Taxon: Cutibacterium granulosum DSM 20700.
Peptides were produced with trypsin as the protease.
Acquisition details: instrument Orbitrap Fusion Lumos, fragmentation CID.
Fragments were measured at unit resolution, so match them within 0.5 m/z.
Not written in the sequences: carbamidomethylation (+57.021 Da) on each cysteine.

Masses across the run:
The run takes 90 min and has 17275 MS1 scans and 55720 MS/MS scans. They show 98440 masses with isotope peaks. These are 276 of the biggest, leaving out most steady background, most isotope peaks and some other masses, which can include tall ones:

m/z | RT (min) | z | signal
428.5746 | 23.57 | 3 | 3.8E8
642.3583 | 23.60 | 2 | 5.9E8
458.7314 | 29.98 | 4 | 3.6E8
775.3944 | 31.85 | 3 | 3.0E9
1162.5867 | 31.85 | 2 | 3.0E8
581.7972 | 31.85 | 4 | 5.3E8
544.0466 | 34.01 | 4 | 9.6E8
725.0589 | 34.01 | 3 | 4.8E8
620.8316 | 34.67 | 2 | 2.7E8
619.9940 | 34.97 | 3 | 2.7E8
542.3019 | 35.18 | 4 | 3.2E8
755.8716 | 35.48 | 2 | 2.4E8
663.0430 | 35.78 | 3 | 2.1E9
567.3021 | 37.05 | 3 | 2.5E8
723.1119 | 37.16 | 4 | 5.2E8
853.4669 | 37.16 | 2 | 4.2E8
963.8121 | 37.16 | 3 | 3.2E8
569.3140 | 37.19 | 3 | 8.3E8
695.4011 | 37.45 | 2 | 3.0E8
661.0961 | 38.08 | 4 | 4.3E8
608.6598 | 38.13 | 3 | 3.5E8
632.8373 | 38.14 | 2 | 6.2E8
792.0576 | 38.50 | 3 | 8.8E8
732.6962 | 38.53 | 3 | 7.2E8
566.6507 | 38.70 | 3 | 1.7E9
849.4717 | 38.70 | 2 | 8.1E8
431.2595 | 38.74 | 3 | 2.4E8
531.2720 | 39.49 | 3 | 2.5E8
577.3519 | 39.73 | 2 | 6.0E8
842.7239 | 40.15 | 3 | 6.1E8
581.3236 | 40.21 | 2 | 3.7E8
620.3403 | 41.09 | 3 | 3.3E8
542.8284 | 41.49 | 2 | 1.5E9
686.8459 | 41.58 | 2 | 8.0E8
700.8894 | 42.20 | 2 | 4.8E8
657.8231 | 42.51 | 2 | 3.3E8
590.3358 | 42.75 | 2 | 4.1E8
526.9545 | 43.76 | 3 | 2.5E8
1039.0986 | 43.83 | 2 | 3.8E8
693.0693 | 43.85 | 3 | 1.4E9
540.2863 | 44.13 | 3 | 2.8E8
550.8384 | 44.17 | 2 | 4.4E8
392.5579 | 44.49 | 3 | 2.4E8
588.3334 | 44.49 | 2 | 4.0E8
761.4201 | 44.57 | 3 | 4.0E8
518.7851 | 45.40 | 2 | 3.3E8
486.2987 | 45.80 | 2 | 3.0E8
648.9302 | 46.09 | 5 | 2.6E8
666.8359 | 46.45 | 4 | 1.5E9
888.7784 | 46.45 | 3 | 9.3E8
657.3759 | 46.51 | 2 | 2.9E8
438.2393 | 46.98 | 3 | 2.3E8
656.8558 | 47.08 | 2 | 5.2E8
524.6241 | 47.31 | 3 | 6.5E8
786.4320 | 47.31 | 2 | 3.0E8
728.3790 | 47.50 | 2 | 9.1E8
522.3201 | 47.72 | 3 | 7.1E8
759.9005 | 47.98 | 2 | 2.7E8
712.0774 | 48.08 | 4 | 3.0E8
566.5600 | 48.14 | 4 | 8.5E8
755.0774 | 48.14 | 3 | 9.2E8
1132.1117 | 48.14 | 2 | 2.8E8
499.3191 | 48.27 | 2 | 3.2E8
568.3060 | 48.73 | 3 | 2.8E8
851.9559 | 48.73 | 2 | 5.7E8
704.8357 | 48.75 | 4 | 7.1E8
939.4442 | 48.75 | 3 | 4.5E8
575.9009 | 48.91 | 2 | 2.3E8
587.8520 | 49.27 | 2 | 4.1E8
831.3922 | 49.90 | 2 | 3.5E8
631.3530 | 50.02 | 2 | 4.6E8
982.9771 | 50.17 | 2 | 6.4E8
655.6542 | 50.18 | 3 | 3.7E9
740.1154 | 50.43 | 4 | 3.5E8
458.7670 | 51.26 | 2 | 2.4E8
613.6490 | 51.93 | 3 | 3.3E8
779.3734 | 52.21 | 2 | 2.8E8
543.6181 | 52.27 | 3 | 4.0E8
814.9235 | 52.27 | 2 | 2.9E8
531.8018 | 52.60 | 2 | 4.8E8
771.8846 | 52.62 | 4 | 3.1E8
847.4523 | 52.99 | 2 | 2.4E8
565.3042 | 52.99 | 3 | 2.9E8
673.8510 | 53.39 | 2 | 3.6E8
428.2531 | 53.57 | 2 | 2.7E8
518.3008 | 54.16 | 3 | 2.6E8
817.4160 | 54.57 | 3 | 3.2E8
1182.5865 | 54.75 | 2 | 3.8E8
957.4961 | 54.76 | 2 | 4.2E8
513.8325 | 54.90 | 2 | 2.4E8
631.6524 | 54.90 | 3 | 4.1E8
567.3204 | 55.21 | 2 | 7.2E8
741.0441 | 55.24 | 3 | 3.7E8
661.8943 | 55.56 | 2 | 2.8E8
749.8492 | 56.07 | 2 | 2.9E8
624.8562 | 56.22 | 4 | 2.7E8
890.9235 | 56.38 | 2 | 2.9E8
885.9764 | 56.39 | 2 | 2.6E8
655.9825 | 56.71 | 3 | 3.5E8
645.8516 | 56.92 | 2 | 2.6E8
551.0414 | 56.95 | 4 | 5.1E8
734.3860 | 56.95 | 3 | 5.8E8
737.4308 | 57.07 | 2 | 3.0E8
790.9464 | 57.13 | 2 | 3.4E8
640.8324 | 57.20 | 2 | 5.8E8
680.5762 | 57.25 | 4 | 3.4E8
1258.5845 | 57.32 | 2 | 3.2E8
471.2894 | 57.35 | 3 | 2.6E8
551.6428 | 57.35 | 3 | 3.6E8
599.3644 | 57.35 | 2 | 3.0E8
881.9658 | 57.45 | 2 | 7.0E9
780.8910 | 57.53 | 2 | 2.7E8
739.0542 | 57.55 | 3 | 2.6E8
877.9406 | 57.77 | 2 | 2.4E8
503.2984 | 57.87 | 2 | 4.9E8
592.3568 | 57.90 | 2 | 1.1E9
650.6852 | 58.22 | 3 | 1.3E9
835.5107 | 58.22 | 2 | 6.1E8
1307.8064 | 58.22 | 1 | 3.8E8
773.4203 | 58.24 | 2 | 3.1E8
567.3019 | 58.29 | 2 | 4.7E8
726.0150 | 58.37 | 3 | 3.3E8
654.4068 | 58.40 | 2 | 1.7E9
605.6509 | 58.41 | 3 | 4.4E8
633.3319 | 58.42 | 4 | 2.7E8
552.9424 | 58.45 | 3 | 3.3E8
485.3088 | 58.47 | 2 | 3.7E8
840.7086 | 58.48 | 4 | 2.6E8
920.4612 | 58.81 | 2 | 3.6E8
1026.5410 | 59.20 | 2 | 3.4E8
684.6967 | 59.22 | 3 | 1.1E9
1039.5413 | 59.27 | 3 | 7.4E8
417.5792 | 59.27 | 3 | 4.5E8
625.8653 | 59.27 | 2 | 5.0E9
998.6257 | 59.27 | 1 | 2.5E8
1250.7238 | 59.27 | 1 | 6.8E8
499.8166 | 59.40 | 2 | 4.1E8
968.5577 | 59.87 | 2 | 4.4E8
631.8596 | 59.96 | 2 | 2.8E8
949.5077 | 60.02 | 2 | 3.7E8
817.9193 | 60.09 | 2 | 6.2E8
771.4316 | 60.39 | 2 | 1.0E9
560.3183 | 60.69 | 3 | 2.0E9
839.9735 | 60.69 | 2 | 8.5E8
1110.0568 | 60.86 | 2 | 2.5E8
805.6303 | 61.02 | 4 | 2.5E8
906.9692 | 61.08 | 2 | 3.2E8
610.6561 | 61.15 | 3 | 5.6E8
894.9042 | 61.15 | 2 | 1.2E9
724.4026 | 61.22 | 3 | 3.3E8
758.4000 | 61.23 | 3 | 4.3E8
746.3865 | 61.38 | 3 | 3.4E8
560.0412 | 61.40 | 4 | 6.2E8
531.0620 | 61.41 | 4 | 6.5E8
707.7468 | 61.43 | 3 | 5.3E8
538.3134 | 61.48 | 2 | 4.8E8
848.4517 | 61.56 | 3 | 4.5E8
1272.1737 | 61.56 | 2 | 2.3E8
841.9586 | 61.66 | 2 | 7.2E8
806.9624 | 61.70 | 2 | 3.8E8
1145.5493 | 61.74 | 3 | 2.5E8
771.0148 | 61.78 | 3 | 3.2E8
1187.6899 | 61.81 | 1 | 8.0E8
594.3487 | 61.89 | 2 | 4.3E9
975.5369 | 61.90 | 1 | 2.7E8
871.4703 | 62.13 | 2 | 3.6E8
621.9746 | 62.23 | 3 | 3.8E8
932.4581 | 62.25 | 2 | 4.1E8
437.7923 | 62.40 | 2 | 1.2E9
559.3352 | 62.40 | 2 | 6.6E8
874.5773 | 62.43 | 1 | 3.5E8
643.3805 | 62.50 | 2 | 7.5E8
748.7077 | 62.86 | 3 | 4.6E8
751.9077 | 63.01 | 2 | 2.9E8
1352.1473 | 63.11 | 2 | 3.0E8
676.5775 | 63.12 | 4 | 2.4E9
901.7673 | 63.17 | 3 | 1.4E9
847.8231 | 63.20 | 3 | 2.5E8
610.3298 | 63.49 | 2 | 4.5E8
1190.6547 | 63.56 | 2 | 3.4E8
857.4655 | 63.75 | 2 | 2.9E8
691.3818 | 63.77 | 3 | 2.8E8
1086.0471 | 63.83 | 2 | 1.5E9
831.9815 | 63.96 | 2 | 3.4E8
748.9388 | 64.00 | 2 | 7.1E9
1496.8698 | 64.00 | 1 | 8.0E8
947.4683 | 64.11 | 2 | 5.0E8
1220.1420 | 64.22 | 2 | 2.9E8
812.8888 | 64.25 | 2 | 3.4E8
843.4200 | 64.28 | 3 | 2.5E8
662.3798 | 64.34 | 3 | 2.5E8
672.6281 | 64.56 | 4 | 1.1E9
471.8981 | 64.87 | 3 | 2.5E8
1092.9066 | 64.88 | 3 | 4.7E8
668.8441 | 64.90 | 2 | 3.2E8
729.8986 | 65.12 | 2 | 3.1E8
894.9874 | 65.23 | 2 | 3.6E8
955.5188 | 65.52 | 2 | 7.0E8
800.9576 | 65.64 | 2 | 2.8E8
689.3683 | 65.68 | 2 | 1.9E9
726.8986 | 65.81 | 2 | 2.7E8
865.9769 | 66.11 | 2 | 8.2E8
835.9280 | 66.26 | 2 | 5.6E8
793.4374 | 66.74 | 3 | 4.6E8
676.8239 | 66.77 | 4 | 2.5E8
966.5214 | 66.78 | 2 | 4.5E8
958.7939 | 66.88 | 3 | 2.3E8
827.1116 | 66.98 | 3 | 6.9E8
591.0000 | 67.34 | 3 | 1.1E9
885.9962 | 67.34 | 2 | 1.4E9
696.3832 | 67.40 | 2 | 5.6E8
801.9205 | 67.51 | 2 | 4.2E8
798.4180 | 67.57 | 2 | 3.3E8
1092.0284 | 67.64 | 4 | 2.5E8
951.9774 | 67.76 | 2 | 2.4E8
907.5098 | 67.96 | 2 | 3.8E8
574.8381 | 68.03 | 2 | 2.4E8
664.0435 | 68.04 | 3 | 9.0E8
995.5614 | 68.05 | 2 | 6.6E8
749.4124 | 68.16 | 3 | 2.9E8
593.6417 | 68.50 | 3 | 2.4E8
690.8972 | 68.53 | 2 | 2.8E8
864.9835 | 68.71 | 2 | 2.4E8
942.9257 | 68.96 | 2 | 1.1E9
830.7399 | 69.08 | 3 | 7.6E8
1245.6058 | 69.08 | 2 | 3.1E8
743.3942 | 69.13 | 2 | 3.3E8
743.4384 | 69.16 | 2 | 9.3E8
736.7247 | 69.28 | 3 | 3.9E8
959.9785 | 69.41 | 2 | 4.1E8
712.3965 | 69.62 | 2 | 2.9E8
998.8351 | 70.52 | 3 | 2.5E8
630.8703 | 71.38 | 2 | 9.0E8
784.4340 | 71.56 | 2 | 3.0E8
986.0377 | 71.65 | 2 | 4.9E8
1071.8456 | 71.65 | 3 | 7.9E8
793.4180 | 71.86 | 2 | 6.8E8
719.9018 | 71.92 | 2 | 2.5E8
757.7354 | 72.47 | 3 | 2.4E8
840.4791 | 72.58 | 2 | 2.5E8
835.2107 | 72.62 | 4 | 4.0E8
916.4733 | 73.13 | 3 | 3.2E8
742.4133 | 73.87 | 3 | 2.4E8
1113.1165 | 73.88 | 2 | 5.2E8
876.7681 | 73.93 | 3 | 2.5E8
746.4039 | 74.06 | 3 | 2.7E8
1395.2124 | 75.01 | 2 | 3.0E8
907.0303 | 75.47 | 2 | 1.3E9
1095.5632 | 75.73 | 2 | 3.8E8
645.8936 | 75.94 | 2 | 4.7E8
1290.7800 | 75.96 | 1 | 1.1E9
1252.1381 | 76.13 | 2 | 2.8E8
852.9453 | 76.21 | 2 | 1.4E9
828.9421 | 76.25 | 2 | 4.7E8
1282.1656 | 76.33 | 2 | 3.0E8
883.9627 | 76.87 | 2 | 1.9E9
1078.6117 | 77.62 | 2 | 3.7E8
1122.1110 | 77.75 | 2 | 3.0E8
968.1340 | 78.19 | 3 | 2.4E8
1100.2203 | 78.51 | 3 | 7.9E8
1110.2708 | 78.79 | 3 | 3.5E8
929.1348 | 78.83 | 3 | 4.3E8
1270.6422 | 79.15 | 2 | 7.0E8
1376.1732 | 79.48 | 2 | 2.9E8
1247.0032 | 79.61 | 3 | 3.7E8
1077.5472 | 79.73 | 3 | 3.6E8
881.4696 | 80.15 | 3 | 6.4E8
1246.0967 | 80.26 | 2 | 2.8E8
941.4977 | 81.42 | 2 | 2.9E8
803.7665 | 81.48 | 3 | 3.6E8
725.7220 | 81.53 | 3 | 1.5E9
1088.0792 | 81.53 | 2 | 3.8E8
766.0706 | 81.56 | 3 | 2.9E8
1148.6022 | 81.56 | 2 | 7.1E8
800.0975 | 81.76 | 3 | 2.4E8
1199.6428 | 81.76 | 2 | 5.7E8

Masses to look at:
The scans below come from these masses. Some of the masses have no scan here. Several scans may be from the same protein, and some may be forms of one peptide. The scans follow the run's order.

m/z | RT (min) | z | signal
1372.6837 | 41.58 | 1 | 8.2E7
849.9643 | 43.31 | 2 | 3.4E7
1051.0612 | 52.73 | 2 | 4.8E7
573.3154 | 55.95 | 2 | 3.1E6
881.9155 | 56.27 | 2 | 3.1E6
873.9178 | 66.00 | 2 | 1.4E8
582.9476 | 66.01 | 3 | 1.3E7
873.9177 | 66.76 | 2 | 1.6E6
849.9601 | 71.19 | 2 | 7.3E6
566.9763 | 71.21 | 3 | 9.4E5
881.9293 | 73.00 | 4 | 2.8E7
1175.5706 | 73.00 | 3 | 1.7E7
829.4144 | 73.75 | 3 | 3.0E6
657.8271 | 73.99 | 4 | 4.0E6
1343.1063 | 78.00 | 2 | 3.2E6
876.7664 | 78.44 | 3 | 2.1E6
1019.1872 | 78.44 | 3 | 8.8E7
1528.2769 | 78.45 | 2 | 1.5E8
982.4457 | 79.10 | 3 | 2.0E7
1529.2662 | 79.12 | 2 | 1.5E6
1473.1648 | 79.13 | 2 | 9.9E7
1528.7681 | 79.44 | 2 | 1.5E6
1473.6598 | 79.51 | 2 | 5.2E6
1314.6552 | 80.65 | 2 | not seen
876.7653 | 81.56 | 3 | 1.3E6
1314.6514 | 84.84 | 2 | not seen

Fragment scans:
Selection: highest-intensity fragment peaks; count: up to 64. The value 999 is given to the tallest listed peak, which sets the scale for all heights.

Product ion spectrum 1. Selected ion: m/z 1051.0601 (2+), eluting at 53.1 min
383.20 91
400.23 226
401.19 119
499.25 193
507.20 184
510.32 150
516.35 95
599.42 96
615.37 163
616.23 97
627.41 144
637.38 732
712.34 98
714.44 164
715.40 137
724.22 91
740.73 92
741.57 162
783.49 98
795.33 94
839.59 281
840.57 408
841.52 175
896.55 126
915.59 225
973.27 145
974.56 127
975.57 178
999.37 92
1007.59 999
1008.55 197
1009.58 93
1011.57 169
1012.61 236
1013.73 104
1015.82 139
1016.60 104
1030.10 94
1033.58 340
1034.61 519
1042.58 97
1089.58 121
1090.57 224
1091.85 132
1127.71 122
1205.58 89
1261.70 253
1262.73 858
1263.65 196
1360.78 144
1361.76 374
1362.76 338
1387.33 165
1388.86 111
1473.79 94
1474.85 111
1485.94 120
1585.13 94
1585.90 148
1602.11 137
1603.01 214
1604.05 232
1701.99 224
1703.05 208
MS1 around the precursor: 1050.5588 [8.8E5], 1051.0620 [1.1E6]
Proposed peptides:
1. VGDKVQIVGDDLFVTNPQ[Deamidated]R [toss-up, 60%]
2. VGDKVQIVGDDLFVTN[Deamidated]PQR [long shot, 30%]
Protein: Enolase (eno, U1F899)
Labelled peaks, assuming the first:
1262.73: y11
1361.76: y12
1362.76: y12 isotope
839.59: b8
1604.05: y14 isotope
400.23: b4
915.59: y16++
1090.57: y9
1701.99: y15
1603.01: y14
1703.05: y15 isotope
1263.65: y11 isotope
499.25: b5
975.57: y8
1011.57: b10
1585.90: y14-NH3
973.27: y17++
627.41: b6
715.40: y6
896.55: b9
1485.94: b14
1474.85: y13
599.42: a6
383.20: b4-NH3 or y3-H2O
1205.58: y10

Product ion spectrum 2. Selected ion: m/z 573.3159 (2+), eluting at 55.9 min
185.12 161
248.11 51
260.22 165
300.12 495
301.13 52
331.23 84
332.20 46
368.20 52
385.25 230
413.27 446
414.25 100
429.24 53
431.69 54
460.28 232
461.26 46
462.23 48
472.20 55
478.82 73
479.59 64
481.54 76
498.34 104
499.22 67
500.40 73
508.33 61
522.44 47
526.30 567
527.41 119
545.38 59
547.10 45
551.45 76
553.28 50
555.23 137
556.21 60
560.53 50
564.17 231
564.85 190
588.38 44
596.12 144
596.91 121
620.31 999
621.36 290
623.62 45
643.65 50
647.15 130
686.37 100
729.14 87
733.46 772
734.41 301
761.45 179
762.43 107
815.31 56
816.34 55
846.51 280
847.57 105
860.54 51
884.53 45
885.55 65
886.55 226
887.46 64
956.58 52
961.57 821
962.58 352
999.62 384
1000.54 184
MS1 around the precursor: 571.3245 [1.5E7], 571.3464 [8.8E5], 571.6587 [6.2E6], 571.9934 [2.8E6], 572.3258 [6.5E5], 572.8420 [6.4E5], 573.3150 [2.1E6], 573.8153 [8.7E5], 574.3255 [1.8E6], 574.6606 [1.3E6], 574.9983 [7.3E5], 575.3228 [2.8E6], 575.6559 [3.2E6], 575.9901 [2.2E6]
Proposed peptides:
1. ALDLICEAIK [near certain, 99%]
Protein: Enolase (eno, U1F899)
Labelled peaks:
620.31: y5
961.57: y8
733.46: y6
526.30: b5
300.12: b3
413.27: b4
999.62: b9
962.58: y8 isotope
734.41: y6 isotope
621.36: y5 isotope
846.51: y7
460.28: y4
564.17: parent-H2O++
385.25: a4
886.55: b8
1000.54: b9 isotope
260.22: y2
185.12: b2
527.41: b5 isotope
847.57: y7 isotope
498.34: a5
686.37: b6
414.25: b4 isotope
331.23: y3
887.46: b8 isotope
508.33: b5-H2O
815.31: b7
461.26: y4 isotope

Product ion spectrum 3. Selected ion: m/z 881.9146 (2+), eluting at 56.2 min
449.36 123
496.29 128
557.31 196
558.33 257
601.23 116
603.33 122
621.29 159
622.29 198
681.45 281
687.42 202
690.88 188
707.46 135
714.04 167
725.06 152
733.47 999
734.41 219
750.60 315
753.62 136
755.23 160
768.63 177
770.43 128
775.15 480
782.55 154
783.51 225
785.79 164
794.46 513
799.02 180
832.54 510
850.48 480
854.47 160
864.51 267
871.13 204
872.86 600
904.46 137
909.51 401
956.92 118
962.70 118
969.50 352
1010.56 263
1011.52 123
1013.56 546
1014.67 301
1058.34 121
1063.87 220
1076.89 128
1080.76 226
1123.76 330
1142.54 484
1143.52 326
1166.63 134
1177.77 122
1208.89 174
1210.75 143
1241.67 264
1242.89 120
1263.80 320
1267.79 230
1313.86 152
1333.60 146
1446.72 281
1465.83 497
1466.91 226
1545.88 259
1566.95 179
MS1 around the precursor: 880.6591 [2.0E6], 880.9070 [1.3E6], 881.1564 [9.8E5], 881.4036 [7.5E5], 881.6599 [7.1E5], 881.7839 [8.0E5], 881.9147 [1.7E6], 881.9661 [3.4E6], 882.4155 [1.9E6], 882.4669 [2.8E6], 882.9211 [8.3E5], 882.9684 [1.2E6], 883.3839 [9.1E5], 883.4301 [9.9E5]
Proposed peptides:
1. SSAEM[Oxidation]VEYYEQLVAK [near certain, 99%]
Protein: Enolase (eno, U1F899)
Labelled peaks:
872.86: parent-H2O++
1013.56: y8
1142.54: y9
850.48: y7
1143.52: y9 isotope
750.60: y12-H2O++ or b7
1014.67: y8 isotope
1446.72: b12
1241.67: y10
1545.88: b13
558.33: y5
687.42: y6
621.29: b6
1333.60: b11
603.33: b6-H2O
1058.34: b9-H2O

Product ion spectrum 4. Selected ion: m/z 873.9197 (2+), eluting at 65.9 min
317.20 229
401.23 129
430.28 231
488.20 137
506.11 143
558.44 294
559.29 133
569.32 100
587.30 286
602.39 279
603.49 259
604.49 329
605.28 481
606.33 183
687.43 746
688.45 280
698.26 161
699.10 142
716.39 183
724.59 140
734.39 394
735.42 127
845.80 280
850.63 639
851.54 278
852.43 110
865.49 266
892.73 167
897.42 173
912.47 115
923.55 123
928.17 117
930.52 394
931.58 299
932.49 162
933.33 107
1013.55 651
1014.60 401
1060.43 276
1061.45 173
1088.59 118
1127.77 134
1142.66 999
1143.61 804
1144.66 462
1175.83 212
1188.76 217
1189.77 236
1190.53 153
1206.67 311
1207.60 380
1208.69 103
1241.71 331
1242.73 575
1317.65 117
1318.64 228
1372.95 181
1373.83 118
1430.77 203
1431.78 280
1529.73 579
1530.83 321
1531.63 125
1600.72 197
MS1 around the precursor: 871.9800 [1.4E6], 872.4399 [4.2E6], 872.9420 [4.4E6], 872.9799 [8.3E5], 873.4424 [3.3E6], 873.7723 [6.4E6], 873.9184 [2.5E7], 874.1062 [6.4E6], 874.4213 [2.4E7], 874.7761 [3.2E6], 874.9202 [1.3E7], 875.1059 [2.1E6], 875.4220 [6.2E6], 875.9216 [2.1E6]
Against scan 3, this peptide measures about 15.99 Da lighter. Shared peaks include that scan's y5, y6, y7, y8, y9 and y10. Moved by the same mass: scan 3's b6 to 605.28, b11 to 1317.65, b12 to 1430.77, b13 to 1529.73.
Proposed peptides:
1. SSAEMVEYYEQLVAK [near certain, 99%]
Protein: Enolase (eno, U1F899)
Labelled peaks:
1142.66: y9
1143.61: y9 isotope
687.43: y6
1013.55: y8
850.63: y7
1529.73: b13
605.28: b6
1014.60: y8 isotope
734.39: b7
1241.71: y10
1530.83: b13 isotope
558.44: y5
587.30: b6-H2O
688.45: y6 isotope
851.54: y7 isotope
1060.43: b9
430.28: y4
317.20: y3
1430.77: b12
1600.72: b14
716.39: b7-H2O
606.33: b6 isotope
1061.45: b9 isotope
897.42: b8
506.11: b5
488.20: b5-H2O
559.29: y5 isotope
735.42: b7 isotope
1317.65: b11

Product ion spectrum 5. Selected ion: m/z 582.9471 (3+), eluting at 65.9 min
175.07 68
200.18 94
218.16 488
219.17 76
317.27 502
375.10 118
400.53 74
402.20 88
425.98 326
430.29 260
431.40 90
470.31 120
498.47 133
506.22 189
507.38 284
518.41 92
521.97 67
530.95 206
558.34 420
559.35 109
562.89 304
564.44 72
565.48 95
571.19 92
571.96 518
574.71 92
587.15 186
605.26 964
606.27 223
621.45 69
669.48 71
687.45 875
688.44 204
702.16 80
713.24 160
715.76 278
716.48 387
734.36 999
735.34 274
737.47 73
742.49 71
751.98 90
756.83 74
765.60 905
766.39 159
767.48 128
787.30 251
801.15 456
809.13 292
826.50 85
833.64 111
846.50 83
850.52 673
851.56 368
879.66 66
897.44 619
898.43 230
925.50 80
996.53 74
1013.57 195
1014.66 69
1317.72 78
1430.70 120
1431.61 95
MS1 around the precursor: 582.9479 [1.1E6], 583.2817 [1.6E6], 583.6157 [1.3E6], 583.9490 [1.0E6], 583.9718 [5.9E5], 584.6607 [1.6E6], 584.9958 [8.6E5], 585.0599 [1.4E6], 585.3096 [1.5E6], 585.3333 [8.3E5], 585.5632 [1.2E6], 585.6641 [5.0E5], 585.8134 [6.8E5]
Same neutral mass as scan 4, in a different charge state and at about the same time. Shared peaks include that scan's b11, b12, y3, y4, y5, y6, y7 and y8.
Proposed peptides:
1. SSAEMVEYYEQLVAK [near certain, 99%]
Protein: Enolase (eno, U1F899)
Labelled peaks:
734.36: b7
605.26: b6
765.60: b13++
687.45: y6
850.52: y7
897.44: b8
571.96: y9++
317.27: y3
218.16: y2
801.15: b14++
558.34: y5
851.56: y7 isotope
425.98: y7++
562.89: y9-H2O++
507.38: y8++
715.76: b12++
735.34: b7 isotope
430.29: y4
787.30: y13++
898.43: b8 isotope
606.27: b6 isotope
530.95: b9++
688.44: y6 isotope
1013.57: y8
506.22: b5
498.47: y8-H2O++
1430.70: b12
375.10: b4
559.35: y5 isotope
1431.61: b12 isotope
200.18: y2-H2O
431.40: y4 isotope
1317.72: b11
996.53: y8-NH3
742.49: y12-H2O++
669.48: y6-H2O
1014.66: y8 isotope
621.45: y10++
175.07: b2
521.97: b9-H2O++

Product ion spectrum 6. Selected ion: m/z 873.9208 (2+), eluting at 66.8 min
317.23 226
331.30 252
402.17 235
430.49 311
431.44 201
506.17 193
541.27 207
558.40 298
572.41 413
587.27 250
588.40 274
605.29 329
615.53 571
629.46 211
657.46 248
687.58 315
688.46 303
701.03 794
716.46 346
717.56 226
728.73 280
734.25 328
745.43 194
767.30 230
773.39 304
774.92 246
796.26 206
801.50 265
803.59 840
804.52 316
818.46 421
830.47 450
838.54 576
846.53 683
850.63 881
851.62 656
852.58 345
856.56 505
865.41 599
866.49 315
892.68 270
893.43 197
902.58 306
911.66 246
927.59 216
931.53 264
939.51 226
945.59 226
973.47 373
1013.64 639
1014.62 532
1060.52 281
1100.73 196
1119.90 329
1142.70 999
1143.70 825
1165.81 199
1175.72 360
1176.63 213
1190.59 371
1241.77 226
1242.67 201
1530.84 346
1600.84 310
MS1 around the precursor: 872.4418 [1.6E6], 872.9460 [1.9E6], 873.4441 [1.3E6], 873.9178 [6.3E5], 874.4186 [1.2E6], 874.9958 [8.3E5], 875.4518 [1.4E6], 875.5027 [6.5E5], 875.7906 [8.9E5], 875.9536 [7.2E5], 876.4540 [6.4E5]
Same precursor as scan 4. Recurring here: scan 4's y3, y4, y5, y6, y7, y8, y9 and y10.
Proposed peptides:
1. SSAEMVEYYEQLVAK [near certain, 99%]
Protein: Enolase (eno, U1F899)
Labelled peaks:
1142.70: y9
850.63: y7
1143.70: y9 isotope
1013.64: y8
865.41: parent-H2O++
830.47: y14++
605.29: b6
734.25: b7
687.58: y6
430.49: y4
1600.84: b14
558.40: y5
1060.52: b9
587.27: b6-H2O
317.23: y3
1241.77: y10
1242.67: y10 isotope
506.17: b5

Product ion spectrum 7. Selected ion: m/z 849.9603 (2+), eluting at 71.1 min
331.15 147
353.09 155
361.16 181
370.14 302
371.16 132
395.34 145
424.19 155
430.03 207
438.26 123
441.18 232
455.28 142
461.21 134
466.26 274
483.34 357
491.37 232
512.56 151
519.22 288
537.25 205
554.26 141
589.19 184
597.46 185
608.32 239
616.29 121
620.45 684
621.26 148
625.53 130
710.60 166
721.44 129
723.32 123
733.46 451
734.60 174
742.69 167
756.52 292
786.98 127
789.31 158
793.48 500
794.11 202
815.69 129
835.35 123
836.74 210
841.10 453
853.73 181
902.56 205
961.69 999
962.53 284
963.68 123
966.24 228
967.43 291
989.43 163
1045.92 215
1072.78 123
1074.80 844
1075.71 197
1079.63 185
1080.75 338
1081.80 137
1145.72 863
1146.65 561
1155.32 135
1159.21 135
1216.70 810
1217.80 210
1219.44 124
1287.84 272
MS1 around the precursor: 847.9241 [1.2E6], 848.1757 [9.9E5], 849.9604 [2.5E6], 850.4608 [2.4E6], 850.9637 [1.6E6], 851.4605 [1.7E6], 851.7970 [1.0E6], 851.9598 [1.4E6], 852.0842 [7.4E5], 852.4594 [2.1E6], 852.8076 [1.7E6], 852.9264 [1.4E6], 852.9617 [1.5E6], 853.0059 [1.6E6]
Relative to scan 2, this peptide measures about 553.29 Da heavier. Shared peaks include that scan's y3, y5, y6 and y8. Moved by the same mass: scan 2's b5 to 1079.63 (b11 here).
Proposed peptides:
1. LPSNAAALDLICEAIK [near certain, 99%]
Protein: Enolase (eno, U1F899)
Labelled peaks:
961.69: y8
1145.72: y10
1074.80: y9
1216.70: y11
620.45: y5
1146.65: y10 isotope
793.48: y15++
841.10: parent-H2O++
733.46: y6
483.34: b5
962.53: y8 isotope
466.26: b5-NH3
1287.84: y12
608.32: b7-NH3
1217.80: y11 isotope
537.25: b6-NH3
1075.71: y9 isotope
1079.63: b11
597.46: a7
734.60: y6 isotope
621.26: y5 isotope
331.15: y3
395.34: b4-NH3
455.28: a5
554.26: b6
625.53: b7
721.44: b8-NH3

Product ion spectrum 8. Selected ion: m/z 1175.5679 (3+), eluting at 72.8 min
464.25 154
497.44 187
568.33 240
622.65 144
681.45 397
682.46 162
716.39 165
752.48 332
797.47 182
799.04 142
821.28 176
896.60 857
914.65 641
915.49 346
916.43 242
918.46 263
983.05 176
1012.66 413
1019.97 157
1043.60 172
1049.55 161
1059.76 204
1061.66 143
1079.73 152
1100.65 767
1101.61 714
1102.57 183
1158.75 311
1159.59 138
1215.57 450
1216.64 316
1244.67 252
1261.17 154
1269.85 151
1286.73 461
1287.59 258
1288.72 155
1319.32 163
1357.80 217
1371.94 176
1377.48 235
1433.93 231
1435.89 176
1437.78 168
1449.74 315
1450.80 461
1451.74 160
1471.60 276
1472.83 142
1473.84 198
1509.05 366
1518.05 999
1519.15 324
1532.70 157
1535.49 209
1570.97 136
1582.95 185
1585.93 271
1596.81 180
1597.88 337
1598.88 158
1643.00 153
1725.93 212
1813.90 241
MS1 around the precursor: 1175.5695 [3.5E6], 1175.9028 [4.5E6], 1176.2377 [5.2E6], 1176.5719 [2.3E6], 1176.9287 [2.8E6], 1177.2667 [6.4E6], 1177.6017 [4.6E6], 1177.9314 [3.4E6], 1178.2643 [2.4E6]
Proposed peptides:
1. AAGYEPGKDVALALDVAASEFYADGKYNFEGSAK [very likely, 90%]
Protein: Enolase (eno, U1F899)
Labelled peaks:
1518.05: b29++
1100.65: y10
1286.73: y12
1215.57: y11
752.48: y7
1216.64: y11 isotope
1449.74: y13
1287.59: y12 isotope
1725.93: y15
1059.76: b11
1596.81: y14
1043.60: y9
464.25: a5
622.65: b13++
799.04: y14++
1570.97: b16

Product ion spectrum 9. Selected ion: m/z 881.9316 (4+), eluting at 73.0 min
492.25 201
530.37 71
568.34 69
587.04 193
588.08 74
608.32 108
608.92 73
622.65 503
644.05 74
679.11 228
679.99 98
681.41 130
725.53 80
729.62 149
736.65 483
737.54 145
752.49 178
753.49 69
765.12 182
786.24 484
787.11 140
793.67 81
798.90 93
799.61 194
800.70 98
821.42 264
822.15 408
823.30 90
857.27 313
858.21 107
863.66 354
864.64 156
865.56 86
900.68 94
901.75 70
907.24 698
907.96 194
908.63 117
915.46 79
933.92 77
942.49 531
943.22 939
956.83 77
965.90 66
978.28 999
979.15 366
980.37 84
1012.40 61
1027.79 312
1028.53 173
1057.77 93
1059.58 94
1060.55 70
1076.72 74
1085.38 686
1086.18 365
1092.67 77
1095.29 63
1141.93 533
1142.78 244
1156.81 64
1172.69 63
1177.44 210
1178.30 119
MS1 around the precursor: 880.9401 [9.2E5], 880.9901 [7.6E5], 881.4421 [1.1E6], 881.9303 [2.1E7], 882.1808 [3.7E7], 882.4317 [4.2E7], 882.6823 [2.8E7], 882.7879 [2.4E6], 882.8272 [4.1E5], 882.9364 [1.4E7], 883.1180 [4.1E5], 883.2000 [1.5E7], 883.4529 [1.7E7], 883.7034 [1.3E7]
Same neutral mass as scan 8, in a different charge state and at about the same time. Shared peaks include scan 8's b11, y7 and y14++.
Proposed peptides:
1. AAGYEPGKDVALALDVAASEFYADGKYNFEGSAK [near certain, 99%]
Protein: Enolase (eno, U1F899)
Labelled peaks:
978.28: y18++
1085.38: y20++
1141.93: y21++
942.49: y17++
786.24: b16++
736.65: b15++
863.66: y15++
857.27: b18++
1027.79: y19++
821.42: b17++
679.11: b14++
1177.44: y22++
492.25: b5
587.04: b12++
752.49: y7
608.32: y11++
1059.58: b11
900.68: b19++
798.90: y14++
725.53: y13++
915.46: y8
644.05: y12++
530.37: b11++
1060.55: b11 isotope
753.49: y7 isotope
1172.69: b12

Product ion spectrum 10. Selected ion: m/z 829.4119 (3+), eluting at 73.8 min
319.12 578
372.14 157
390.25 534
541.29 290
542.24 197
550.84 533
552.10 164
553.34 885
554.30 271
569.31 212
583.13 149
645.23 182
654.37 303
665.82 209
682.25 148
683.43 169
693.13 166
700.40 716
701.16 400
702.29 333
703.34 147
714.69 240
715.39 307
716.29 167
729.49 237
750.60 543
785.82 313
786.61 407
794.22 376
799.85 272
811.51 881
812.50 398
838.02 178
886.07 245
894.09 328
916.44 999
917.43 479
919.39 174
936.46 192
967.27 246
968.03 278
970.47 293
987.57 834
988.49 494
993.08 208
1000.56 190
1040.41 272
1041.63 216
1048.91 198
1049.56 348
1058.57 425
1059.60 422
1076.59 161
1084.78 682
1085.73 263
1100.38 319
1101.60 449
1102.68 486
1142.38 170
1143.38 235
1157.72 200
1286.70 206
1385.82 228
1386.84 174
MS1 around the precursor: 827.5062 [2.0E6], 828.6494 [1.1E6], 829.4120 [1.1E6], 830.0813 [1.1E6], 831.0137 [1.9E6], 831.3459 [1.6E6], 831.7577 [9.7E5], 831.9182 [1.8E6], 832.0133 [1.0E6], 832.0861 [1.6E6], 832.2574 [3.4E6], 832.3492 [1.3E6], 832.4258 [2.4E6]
Proposed peptides:
1. GYEPGKDVALALDVAASEFYADGK [very likely, 90%]
Protein: Enolase (eno, U1F899)
Labelled peaks:
916.44: y8
553.34: y5
987.57: y9
700.40: y6
1084.78: b21++
319.12: y3
750.60: b15++
390.25: y4
988.49: y9 isotope
1101.60: b11
1058.57: y10
894.09: b18++
785.82: b16++ or y15++
970.47: y9-NH3
554.30: y5 isotope
1385.82: y13
665.82: b13++
1157.72: y11
1048.91: b20++
1386.84: y13 isotope
1142.38: b22++
683.43: y6-NH3
372.14: y4-H2O

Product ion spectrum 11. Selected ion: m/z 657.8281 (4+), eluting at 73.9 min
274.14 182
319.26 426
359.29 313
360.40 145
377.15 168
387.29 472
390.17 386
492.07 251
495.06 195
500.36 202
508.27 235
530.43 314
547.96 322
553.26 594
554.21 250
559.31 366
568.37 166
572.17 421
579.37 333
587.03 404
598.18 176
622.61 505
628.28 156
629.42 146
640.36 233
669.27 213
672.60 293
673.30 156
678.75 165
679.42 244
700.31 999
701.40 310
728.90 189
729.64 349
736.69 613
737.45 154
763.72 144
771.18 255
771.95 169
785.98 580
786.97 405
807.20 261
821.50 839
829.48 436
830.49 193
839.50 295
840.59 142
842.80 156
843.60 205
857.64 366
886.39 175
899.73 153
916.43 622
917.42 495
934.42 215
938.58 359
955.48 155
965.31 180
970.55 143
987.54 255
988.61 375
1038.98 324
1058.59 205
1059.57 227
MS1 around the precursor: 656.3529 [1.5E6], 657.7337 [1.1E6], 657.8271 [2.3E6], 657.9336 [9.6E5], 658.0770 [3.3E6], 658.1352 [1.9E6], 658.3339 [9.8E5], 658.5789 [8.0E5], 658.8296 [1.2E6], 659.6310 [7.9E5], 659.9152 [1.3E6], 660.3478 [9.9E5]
Compared with scan 10, the neutral mass is about 142.07 Da heavier. Recurring here: scan 10's y3, y4, y5, y6, y8, y9 and y10. Shifted by that mass, divided by the ion's charge: scan 10's b13++ to 736.69 (b15++ here), b18++ to 965.31 (b20++ here).
Proposed peptides:
1. AAGYEPGKDVALALDVAASEFYADGK [near certain, 99%]
Protein: Enolase (eno, U1F899)
Labelled peaks:
700.31: y6
916.43: y8
736.69: b15++
553.26: y5
622.61: b13++
829.48: y7
319.26: y3
587.03: b12++
390.17: y4
988.61: b10
579.37: y11++
1038.98: b21++
530.43: b11++
701.40: y6 isotope
987.54: y9
492.07: b5
554.21: y5 isotope
1059.57: b11
1058.59: y10
495.06: b10++
830.49: y7 isotope
728.90: y14++
965.31: b20++
678.75: b14++
628.28: b7-H2O
970.55: b10-H2O or y9-NH3

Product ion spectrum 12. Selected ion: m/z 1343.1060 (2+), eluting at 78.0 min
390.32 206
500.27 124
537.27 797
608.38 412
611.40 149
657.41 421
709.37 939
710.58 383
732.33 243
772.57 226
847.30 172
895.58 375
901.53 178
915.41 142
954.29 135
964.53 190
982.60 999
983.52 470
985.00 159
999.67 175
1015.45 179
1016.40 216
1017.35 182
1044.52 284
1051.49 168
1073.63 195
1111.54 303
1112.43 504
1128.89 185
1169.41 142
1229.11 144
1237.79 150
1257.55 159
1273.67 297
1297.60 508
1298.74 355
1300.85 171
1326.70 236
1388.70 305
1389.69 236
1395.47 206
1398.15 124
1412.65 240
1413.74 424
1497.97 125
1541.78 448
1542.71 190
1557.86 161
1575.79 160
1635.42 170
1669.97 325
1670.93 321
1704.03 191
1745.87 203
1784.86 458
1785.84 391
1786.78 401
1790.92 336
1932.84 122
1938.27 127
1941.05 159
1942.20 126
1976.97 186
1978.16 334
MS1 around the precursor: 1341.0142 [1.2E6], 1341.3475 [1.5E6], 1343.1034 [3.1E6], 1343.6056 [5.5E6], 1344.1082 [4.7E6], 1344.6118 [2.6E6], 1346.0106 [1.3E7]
Proposed peptides:
1. LVSIEDPFDQEDWESWTAFNEK [near certain, 99%]
Protein: Enolase (eno, U1F899)
Labelled peaks:
982.60: y8
709.37: y6
537.27: y4
1297.60: y10
983.52: y8 isotope
1784.86: y14
1541.78: y12
657.41: b6
608.38: y5
1785.84: y14 isotope
895.58: y7
1298.74: y10 isotope
1790.92: b15
1669.97: y13
1670.93: y13 isotope
1388.70: b12
1111.54: y9
1273.67: b11
1412.65: y11
1389.69: b12 isotope
1016.40: b9
390.32: y3
1704.03: b14
964.53: y8-H2O
1542.71: y12 isotope
1976.97: b16
901.53: b8
1557.86: b13-NH3

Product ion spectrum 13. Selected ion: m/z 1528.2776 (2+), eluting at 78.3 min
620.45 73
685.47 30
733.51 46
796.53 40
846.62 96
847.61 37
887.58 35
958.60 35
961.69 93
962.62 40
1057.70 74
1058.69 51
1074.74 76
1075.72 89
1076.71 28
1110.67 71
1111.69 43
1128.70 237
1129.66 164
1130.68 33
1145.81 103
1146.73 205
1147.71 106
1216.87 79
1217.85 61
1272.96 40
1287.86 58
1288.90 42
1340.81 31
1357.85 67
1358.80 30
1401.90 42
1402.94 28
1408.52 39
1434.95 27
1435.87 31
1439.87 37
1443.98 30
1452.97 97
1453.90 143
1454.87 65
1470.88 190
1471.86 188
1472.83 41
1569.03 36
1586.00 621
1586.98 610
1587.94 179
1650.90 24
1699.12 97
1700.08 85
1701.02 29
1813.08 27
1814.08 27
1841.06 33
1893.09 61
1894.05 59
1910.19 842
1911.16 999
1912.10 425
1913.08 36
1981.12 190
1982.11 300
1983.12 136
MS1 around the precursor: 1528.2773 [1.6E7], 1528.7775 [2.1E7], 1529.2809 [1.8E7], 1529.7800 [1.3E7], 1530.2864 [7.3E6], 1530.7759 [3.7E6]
Compared with scan 7, the neutral mass is about 1356.63 Da heavier. Recurring here: scan 7's y5, y6, y8, y9, y10, y11 and y12. Moved by the same mass: that scan's b7 to 1982.11 (b22 here).
Proposed peptides:
1. GLATGLGDEGGFAPNLPSNAAALDLICEAIK [near certain, 99%]
Protein: Enolase (eno, U1F899)
Labelled peaks:
1910.19: y18
1586.00: y15
1586.98: y15 isotope
1982.11: b22
1128.70: b13-H2O
1146.73: b13
1470.88: b16
1981.12: y19
1471.86: b16 isotope
1129.66: b13-H2O isotope
1453.90: b16-NH3
1983.12: b22 isotope
1147.71: b13 isotope
1145.81: y10
1699.12: y16
1452.97: b16-H2O
846.62: y7
961.69: y8
1075.72: b12
1700.08: y16 isotope
1216.87: y11
1074.74: y9
620.45: y5
1357.85: b15
1454.87: b16-NH3 isotope
1217.85: y11 isotope
1287.86: y12
733.51: y6
1288.90: y12 isotope
1401.90: y13
796.53: b9-H2O
962.62: y8 isotope
847.61: y7 isotope
1569.03: y15-NH3
1340.81: b15-NH3
685.47: b8
1358.80: b15 isotope
1076.71: b12 isotope
1402.94: y13 isotope
1814.08: y17 isotope
1813.08: y17

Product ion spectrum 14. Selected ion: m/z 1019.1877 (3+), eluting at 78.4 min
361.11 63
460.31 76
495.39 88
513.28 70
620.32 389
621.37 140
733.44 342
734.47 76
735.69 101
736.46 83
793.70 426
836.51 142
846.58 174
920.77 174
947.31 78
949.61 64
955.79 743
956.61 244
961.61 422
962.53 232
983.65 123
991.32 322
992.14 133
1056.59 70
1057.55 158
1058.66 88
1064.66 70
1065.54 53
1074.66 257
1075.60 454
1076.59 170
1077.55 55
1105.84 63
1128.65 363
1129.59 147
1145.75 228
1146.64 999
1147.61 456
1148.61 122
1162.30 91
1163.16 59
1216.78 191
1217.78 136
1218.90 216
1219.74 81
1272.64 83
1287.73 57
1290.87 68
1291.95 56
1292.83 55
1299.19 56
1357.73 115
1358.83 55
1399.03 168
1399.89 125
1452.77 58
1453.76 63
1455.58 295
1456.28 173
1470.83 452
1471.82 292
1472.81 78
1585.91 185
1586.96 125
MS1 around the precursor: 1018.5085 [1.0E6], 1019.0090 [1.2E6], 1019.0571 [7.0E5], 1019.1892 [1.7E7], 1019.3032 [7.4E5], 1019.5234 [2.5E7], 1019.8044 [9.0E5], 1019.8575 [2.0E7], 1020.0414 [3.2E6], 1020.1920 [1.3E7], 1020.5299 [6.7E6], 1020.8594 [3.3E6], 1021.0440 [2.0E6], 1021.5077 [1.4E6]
The same neutral mass as scan 13, at another charge and at about the same time. Recurring here: that scan's y6, y7, y8, y9, y10, y11, y12 and y15.
Proposed peptides:
1. GLATGLGDEGGFAPNLPSNAAALDLICEAIK [near certain, 99%]
Protein: Enolase (eno, U1F899)
Labelled peaks:
1146.64: b13
955.79: y18++
1147.61: b13 isotope
1075.60: b12
1470.83: b16
793.70: y15++
961.61: y8
620.32: y5
1128.65: b13-H2O or y10-NH3
733.44: y6
991.32: y19++
1455.58: b30++
1074.66: y9
962.53: y8 isotope
1145.75: y10
1218.90: b26++
1216.78: y11
1585.91: y15
846.58: y7
920.77: b20++
1076.59: b12 isotope
1399.03: b29++ or y28-H2O++
1057.55: b12-H2O or y9-NH3
621.37: y5 isotope
1217.78: y11 isotope
1586.96: y15 isotope
1357.73: b15
1162.30: b25++
495.39: b6-H2O
460.31: y4
734.47: y6 isotope
513.28: b6
1064.66: y20++
1453.76: b16-NH3
1105.84: b24++
1452.77: b16-H2O
1287.73: y12
1358.83: b15 isotope

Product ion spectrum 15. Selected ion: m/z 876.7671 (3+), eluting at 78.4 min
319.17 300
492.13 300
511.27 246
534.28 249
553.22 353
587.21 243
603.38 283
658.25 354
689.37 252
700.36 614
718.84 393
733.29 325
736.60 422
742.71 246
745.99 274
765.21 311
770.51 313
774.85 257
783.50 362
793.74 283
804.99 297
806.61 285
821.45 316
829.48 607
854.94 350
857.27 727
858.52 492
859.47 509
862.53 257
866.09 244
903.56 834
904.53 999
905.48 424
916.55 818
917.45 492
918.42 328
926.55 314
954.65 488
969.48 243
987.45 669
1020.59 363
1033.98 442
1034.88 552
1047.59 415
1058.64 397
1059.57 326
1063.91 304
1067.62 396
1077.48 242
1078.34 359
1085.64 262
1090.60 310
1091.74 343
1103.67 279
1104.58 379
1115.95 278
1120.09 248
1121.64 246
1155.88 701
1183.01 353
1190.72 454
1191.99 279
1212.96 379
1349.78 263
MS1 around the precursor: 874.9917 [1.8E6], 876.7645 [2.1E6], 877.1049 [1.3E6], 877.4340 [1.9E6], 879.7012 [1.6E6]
The same neutral mass as scan 11, in a different charge state, but 5 min later. Recurring here: scan 11's b15++, y3, y5, y6, y7, y8, y9 and y10.
Proposed peptides:
1. AAGYEPGKDVALALDVAASEFYADGK [near certain, 99%]
Protein: Enolase (eno, U1F899)
Labelled peaks:
916.55: y8
857.27: b18++
1155.88: b23++
987.45: y9
700.36: y6
829.48: y7
917.45: y8 isotope
736.60: b15++
1058.64: y10
1020.59: y20++
553.22: y5
319.17: y3
492.13: b5
1120.09: b22++
969.48: y9-H2O
587.21: b12++

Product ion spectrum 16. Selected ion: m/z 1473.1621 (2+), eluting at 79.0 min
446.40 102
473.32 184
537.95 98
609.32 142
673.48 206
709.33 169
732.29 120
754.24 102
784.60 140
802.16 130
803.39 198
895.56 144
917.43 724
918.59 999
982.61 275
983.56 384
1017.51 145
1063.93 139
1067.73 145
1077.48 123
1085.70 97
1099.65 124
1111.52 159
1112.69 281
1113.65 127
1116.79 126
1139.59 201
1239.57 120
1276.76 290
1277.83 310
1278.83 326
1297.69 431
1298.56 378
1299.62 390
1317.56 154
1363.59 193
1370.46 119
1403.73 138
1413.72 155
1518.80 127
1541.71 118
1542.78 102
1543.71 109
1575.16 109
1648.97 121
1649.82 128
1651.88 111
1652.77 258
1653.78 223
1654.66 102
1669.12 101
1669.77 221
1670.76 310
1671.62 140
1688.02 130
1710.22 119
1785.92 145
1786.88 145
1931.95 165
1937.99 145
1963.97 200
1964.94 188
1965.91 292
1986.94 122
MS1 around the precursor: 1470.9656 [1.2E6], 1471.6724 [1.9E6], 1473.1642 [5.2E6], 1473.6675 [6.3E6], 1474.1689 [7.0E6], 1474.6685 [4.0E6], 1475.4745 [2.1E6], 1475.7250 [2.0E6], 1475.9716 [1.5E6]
Against scan 12, the neutral mass is about 260.11 Da heavier. Shared peaks include that scan's y6, y7, y8, y9, y10, y12 and y13. Moved by the same mass: that scan's b6 to 917.43 (b8 here), b9 to 1276.76 (b11 here), b12 to 1648.97 (b14 here), b14 to 1963.97 (b16 here).
Proposed peptides:
1. YPLVSIEDPFDQEDWESWTAFNEK [near certain, 99%]
Protein: Enolase (eno, U1F899)
Labelled peaks:
917.43: b8
1297.69: y10
1298.56: y10 isotope
1277.83: y21-H2O++
1276.76: b11
982.61: y8
1652.77: y13-NH3
1653.78: y13-NH3 isotope
1669.77: y13
673.48: b6
1963.97: b16
1964.94: b16 isotope
473.32: b4
709.33: y6
1931.95: y15
1111.52: y9
895.56: y7
784.60: b7-H2O
1649.82: b14 isotope
1648.97: b14
1541.71: y12
1542.78: y12 isotope

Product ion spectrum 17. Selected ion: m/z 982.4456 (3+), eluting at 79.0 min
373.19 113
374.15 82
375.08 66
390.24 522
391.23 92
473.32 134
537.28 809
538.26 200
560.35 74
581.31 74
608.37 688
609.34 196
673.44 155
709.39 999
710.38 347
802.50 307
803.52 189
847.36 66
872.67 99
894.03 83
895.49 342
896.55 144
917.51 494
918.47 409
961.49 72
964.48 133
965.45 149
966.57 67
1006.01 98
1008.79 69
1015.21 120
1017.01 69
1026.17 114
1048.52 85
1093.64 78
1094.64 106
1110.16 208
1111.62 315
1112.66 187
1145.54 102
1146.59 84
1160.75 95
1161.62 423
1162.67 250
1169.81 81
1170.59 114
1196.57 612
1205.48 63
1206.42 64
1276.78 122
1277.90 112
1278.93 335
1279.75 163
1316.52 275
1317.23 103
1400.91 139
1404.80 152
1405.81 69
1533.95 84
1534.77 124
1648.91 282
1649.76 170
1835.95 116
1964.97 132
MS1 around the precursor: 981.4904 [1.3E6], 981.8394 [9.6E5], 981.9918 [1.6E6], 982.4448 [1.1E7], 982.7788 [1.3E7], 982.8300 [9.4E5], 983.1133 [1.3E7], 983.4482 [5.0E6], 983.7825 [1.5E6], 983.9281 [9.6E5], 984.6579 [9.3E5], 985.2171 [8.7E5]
The same neutral mass as scan 16, in a different charge state and at about the same time. Recurring here: that scan's b4, b6, b8, b11, b14, y6, y7 and y9.
Proposed peptides:
1. YPLVSIEDPFDQEDWESWTAFNEK [near certain, 99%]
Protein: Enolase (eno, U1F899)
Labelled peaks:
709.39: y6
537.28: y4
608.37: y5
390.24: y3
917.51: b8
1161.62: b10
710.38: y6 isotope
895.49: y7
1278.93: b21++
1111.62: y9
802.50: b7
1648.91: b14
1162.67: b10 isotope
1110.16: b18-H2O++
538.26: y4 isotope
609.34: y5 isotope
803.52: b7 isotope
1112.66: y9 isotope
1649.76: b14 isotope
673.44: b6
1404.80: b12
965.45: y8-NH3
896.55: y7 isotope
473.32: b4
964.48: y8-H2O
1276.78: b11
1015.21: y16++
1026.17: b17++
373.19: y3-NH3
1277.90: b11 isotope
1006.01: y16-H2O++
1160.75: b19-H2O++
391.23: y3 isotope
1169.81: b19++
1093.64: y9-H2O
581.31: b10++
560.35: b5
1405.81: b12 isotope
1017.01: b17-H2O++
1205.48: b20++

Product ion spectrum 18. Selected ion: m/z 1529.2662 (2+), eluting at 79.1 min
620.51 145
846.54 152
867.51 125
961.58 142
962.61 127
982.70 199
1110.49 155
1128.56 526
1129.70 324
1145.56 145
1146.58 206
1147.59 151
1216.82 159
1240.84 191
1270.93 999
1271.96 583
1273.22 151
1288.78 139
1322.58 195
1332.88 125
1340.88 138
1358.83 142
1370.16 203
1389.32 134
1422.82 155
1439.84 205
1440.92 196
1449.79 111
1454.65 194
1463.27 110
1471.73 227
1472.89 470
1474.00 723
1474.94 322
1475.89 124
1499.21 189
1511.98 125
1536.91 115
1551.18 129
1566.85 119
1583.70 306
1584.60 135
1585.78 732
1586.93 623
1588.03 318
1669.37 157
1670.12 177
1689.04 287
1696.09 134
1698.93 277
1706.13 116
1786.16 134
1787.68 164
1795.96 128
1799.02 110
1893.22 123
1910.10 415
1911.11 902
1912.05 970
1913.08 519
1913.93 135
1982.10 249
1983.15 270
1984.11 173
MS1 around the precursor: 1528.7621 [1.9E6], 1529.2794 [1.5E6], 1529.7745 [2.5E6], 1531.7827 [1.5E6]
Proposed peptides:
1. GLATGLGDEGGFAPN[Deamidated]LPSNAAALDLICEAIK as its M+1 isotope [likely, 80%]
2. GLATGLGDEGGFAPN[Deamidated]LPSN[Deamidated]AAALDLICEAIK [long shot, 10%]
Protein: Enolase (eno, U1F899)
Labelled peaks, assuming the first:
1911.11: y18
1585.78: y15
1586.93: y15 isotope
1128.56: b13-H2O
1129.70: b13-H2O isotope
1698.93: y16
1983.15: y19 isotope
1982.10: y19
1471.73: b16
1146.58: b13
982.70: y19-H2O++
1454.65: b16-NH3
1216.82: y11
846.54: y7
1147.59: b13 isotope
1145.56: y10
961.58: y8
1795.96: y17-H2O

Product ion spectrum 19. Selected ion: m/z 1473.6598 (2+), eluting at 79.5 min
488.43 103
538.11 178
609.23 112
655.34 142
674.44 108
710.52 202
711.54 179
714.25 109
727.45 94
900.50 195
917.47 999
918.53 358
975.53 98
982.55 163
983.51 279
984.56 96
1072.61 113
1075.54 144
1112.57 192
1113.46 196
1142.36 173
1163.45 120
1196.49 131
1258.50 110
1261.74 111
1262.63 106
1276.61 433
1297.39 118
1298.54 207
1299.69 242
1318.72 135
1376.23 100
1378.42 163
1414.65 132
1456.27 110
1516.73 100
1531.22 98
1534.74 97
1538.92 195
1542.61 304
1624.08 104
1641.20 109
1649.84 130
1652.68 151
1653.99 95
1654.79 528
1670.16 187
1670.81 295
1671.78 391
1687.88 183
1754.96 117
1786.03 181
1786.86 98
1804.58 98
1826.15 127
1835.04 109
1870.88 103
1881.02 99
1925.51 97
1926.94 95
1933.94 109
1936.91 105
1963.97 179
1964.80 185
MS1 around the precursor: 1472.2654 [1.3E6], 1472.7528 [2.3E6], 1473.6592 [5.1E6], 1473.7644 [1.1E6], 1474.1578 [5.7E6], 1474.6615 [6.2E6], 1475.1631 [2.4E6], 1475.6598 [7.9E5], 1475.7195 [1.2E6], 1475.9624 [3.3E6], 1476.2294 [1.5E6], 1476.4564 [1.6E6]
Compared with scan 16, the neutral mass is about 1.00 Da heavier. Shared peaks include scan 16's b8, b11 and b16.
Proposed peptides:
1. YPLVSIEDPFDQEDWESWTAFN[Deamidated]EK [likely, 80%]
Protein: Enolase (eno, U1F899), if the peptide is right
Labelled peaks:
917.47: b8
1276.61: b11
918.53: b8 isotope
1542.61: y12
1670.81: y13
983.51: y8
1298.54: y10
710.52: y6
1112.57: y9
1964.80: b16 isotope
1963.97: b16
538.11: y4
1652.68: y13-H2O
655.34: b6-H2O
609.23: y5
1258.50: b11-H2O
1835.04: b15
1516.73: b13-NH3
984.56: y8 isotope

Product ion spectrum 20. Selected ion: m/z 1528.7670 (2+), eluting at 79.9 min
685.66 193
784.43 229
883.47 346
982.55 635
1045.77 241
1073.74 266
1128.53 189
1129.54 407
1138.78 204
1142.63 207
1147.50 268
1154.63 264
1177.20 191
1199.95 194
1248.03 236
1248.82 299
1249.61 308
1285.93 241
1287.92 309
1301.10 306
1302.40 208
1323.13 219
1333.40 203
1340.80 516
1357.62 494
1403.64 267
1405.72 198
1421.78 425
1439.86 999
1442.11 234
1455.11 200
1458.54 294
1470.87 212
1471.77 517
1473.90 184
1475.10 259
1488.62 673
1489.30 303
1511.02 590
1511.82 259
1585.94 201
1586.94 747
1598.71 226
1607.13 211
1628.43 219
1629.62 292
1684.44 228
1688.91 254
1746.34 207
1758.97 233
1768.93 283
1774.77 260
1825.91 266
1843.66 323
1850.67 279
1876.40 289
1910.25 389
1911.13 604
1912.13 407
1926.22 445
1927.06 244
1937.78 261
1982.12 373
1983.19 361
Proposed peptides:
1. GLATGLGDEGGFAPN[Deamidated]LPSNAAALDLICEAIK [long shot, 35%]
2. GLATGLGDEGGFAPNLPSN[Deamidated]AAALDLICEAIK [long shot, 20%]
Protein: Enolase (eno, U1F899), if the peptide is right
Labelled peaks, assuming the first:
1488.62: y14
1911.13: y18
1471.77: b16
1340.80: b15-H2O
1357.62: y27++
1982.12: y19
1983.19: y19 isotope
1287.92: y12
1470.87: y14-H2O
1585.94: y15
685.66: b8
1128.53: b13-H2O

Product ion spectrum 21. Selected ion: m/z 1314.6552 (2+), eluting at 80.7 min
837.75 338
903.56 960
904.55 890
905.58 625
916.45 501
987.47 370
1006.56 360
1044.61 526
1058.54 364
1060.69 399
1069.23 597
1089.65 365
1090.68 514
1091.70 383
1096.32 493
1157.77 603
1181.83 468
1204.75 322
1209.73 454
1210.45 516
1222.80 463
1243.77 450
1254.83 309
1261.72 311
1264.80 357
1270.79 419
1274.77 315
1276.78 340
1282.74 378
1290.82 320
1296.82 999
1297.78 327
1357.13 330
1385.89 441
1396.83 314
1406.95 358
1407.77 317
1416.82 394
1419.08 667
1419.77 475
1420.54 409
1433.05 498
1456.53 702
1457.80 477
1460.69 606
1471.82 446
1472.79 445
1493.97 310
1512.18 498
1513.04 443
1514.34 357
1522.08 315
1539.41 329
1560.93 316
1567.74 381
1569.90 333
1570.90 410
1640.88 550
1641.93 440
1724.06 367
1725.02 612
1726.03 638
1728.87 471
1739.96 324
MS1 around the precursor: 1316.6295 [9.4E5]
Same neutral mass as scan 11, in a different charge state, but 7 min later. Shared peaks include that scan's y8, y9 and y10.
Proposed peptides:
1. AAGYEPGKDVALALDVAASEFYADGK [very likely, 90%]
Protein: Enolase (eno, U1F899)
Labelled peaks:
1456.53: y14
1157.77: y11
1069.23: y21++
1640.88: y16
916.45: y8
1243.77: b13 or y24++
1471.82: b15
1472.79: b15 isotope
1385.89: y13
1570.90: b16
987.47: y9
1058.54: y10
1569.90: y15
1739.96: y17

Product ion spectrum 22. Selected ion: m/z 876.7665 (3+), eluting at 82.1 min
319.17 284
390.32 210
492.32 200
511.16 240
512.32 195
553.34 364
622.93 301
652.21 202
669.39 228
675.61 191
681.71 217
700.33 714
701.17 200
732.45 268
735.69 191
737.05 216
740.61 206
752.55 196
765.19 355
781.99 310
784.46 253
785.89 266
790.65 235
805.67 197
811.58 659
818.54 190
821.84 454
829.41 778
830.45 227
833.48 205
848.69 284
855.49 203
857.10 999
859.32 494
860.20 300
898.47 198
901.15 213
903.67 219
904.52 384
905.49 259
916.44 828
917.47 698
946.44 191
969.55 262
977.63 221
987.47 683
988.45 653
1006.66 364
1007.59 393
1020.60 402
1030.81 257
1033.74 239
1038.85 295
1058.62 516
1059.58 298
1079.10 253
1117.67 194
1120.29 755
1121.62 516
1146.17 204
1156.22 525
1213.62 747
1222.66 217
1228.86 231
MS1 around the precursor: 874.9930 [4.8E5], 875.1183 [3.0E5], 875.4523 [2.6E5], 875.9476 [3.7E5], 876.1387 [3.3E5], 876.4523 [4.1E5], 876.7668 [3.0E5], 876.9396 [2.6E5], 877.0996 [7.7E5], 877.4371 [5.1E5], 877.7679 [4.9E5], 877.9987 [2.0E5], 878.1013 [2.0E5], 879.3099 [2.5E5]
Same precursor as scan 15, but 4 min later. The peaks in common include scan 15's y3, y5, y6, y7, y8, y9, y10 and y20++.
Proposed peptides:
1. AAGYEPGKDVALALDVAASEFYADGK [very likely, 90%]
Protein: Enolase (eno, U1F899)
Labelled peaks:
857.10: b18++
916.44: y8
829.41: y7
1120.29: b22++
700.33: y6
987.47: y9
1058.62: y10
821.84: b17++
1020.60: y20++
553.34: y5
1038.85: b21++
319.17: y3
785.89: b16++ or y15++
830.45: y7 isotope
390.32: y4
701.17: y6 isotope
492.32: b5
898.47: y8-H2O

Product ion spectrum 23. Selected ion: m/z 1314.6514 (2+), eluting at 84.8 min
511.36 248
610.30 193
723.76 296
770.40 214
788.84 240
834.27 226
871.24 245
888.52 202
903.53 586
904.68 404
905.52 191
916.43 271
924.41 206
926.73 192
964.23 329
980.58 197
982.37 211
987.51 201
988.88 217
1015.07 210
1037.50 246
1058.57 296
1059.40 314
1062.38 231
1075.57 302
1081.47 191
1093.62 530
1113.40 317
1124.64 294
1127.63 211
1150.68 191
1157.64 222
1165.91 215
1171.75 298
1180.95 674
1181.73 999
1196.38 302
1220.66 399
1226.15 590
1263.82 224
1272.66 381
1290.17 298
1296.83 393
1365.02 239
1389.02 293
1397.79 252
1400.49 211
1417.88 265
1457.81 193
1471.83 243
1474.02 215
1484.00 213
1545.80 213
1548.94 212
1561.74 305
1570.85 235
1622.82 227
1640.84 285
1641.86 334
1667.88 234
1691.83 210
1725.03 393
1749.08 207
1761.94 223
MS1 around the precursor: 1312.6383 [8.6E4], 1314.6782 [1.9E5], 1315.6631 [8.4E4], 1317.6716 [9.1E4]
Same neutral mass as scan 11, at another charge, but 11 min later. The peaks in common include scan 11's b11, y8, y9 and y10.
Proposed peptides:
1. AAGYEPGKDVALALDVAASEFYADGK [very likely, 90%]
Protein: Enolase (eno, U1F899)
Labelled peaks:
1272.66: y12
1641.86: b17
1059.40: b11
1058.57: y10
1640.84: y16
916.43: y8
1471.83: b15
1570.85: b16
1622.82: y16-H2O
1157.64: y11
987.51: y9

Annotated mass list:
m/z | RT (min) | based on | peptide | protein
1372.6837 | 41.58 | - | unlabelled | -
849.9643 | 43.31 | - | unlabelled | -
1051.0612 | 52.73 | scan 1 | VGDKVQIVGDDLFVTNPQ[Deamidated]R (uncertain) | eno
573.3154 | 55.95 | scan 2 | ALDLICEAIK | eno
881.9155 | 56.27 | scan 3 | SSAEM[Oxidation]VEYYEQLVAK | eno
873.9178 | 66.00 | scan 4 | SSAEMVEYYEQLVAK | eno
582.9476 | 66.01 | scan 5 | SSAEMVEYYEQLVAK | eno
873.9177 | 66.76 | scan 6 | SSAEMVEYYEQLVAK | eno
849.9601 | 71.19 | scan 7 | LPSNAAALDLICEAIK | eno
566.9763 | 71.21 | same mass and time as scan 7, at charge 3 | LPSNAAALDLICEAIK | eno
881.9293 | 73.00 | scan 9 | AAGYEPGKDVALALDVAASEFYADGKYNFEGSAK | eno
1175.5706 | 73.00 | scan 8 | AAGYEPGKDVALALDVAASEFYADGKYNFEGSAK | eno
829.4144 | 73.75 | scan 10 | GYEPGKDVALALDVAASEFYADGK | eno
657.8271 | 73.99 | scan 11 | AAGYEPGKDVALALDVAASEFYADGK | eno
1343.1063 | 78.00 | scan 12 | LVSIEDPFDQEDWESWTAFNEK | eno
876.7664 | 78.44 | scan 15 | AAGYEPGKDVALALDVAASEFYADGK | eno
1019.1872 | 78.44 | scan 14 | GLATGLGDEGGFAPNLPSNAAALDLICEAIK | eno
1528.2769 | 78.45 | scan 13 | GLATGLGDEGGFAPNLPSNAAALDLICEAIK | eno
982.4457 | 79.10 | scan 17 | YPLVSIEDPFDQEDWESWTAFNEK | eno
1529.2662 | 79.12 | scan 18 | GLATGLGDEGGFAPN[Deamidated]LPSNAAALDLICEAIK as its M+1 isotope (uncertain) | eno
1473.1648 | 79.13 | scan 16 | YPLVSIEDPFDQEDWESWTAFNEK | eno
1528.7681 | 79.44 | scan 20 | GLATGLGDEGGFAPN[Deamidated]LPSNAAALDLICEAIK (only a guess) | eno, if the peptide is right
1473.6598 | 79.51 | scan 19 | YPLVSIEDPFDQEDWESWTAFN[Deamidated]EK (uncertain) | eno, if the peptide is right
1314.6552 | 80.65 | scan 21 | AAGYEPGKDVALALDVAASEFYADGK | eno
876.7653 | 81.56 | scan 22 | AAGYEPGKDVALALDVAASEFYADGK | eno
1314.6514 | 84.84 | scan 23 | AAGYEPGKDVALALDVAASEFYADGK | eno

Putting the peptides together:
- Scans 1, 2, 3, 4, 5, 6, 7, 8, 9, 10, 11, 12, 13, 14, 15, 16, 17, 18, 21, 22 and 23: 10 peptides of Enolase (eno, U1F899). These scans cover residues 197-319 of its 426 residues. Scans 19 and 20 may belong here too.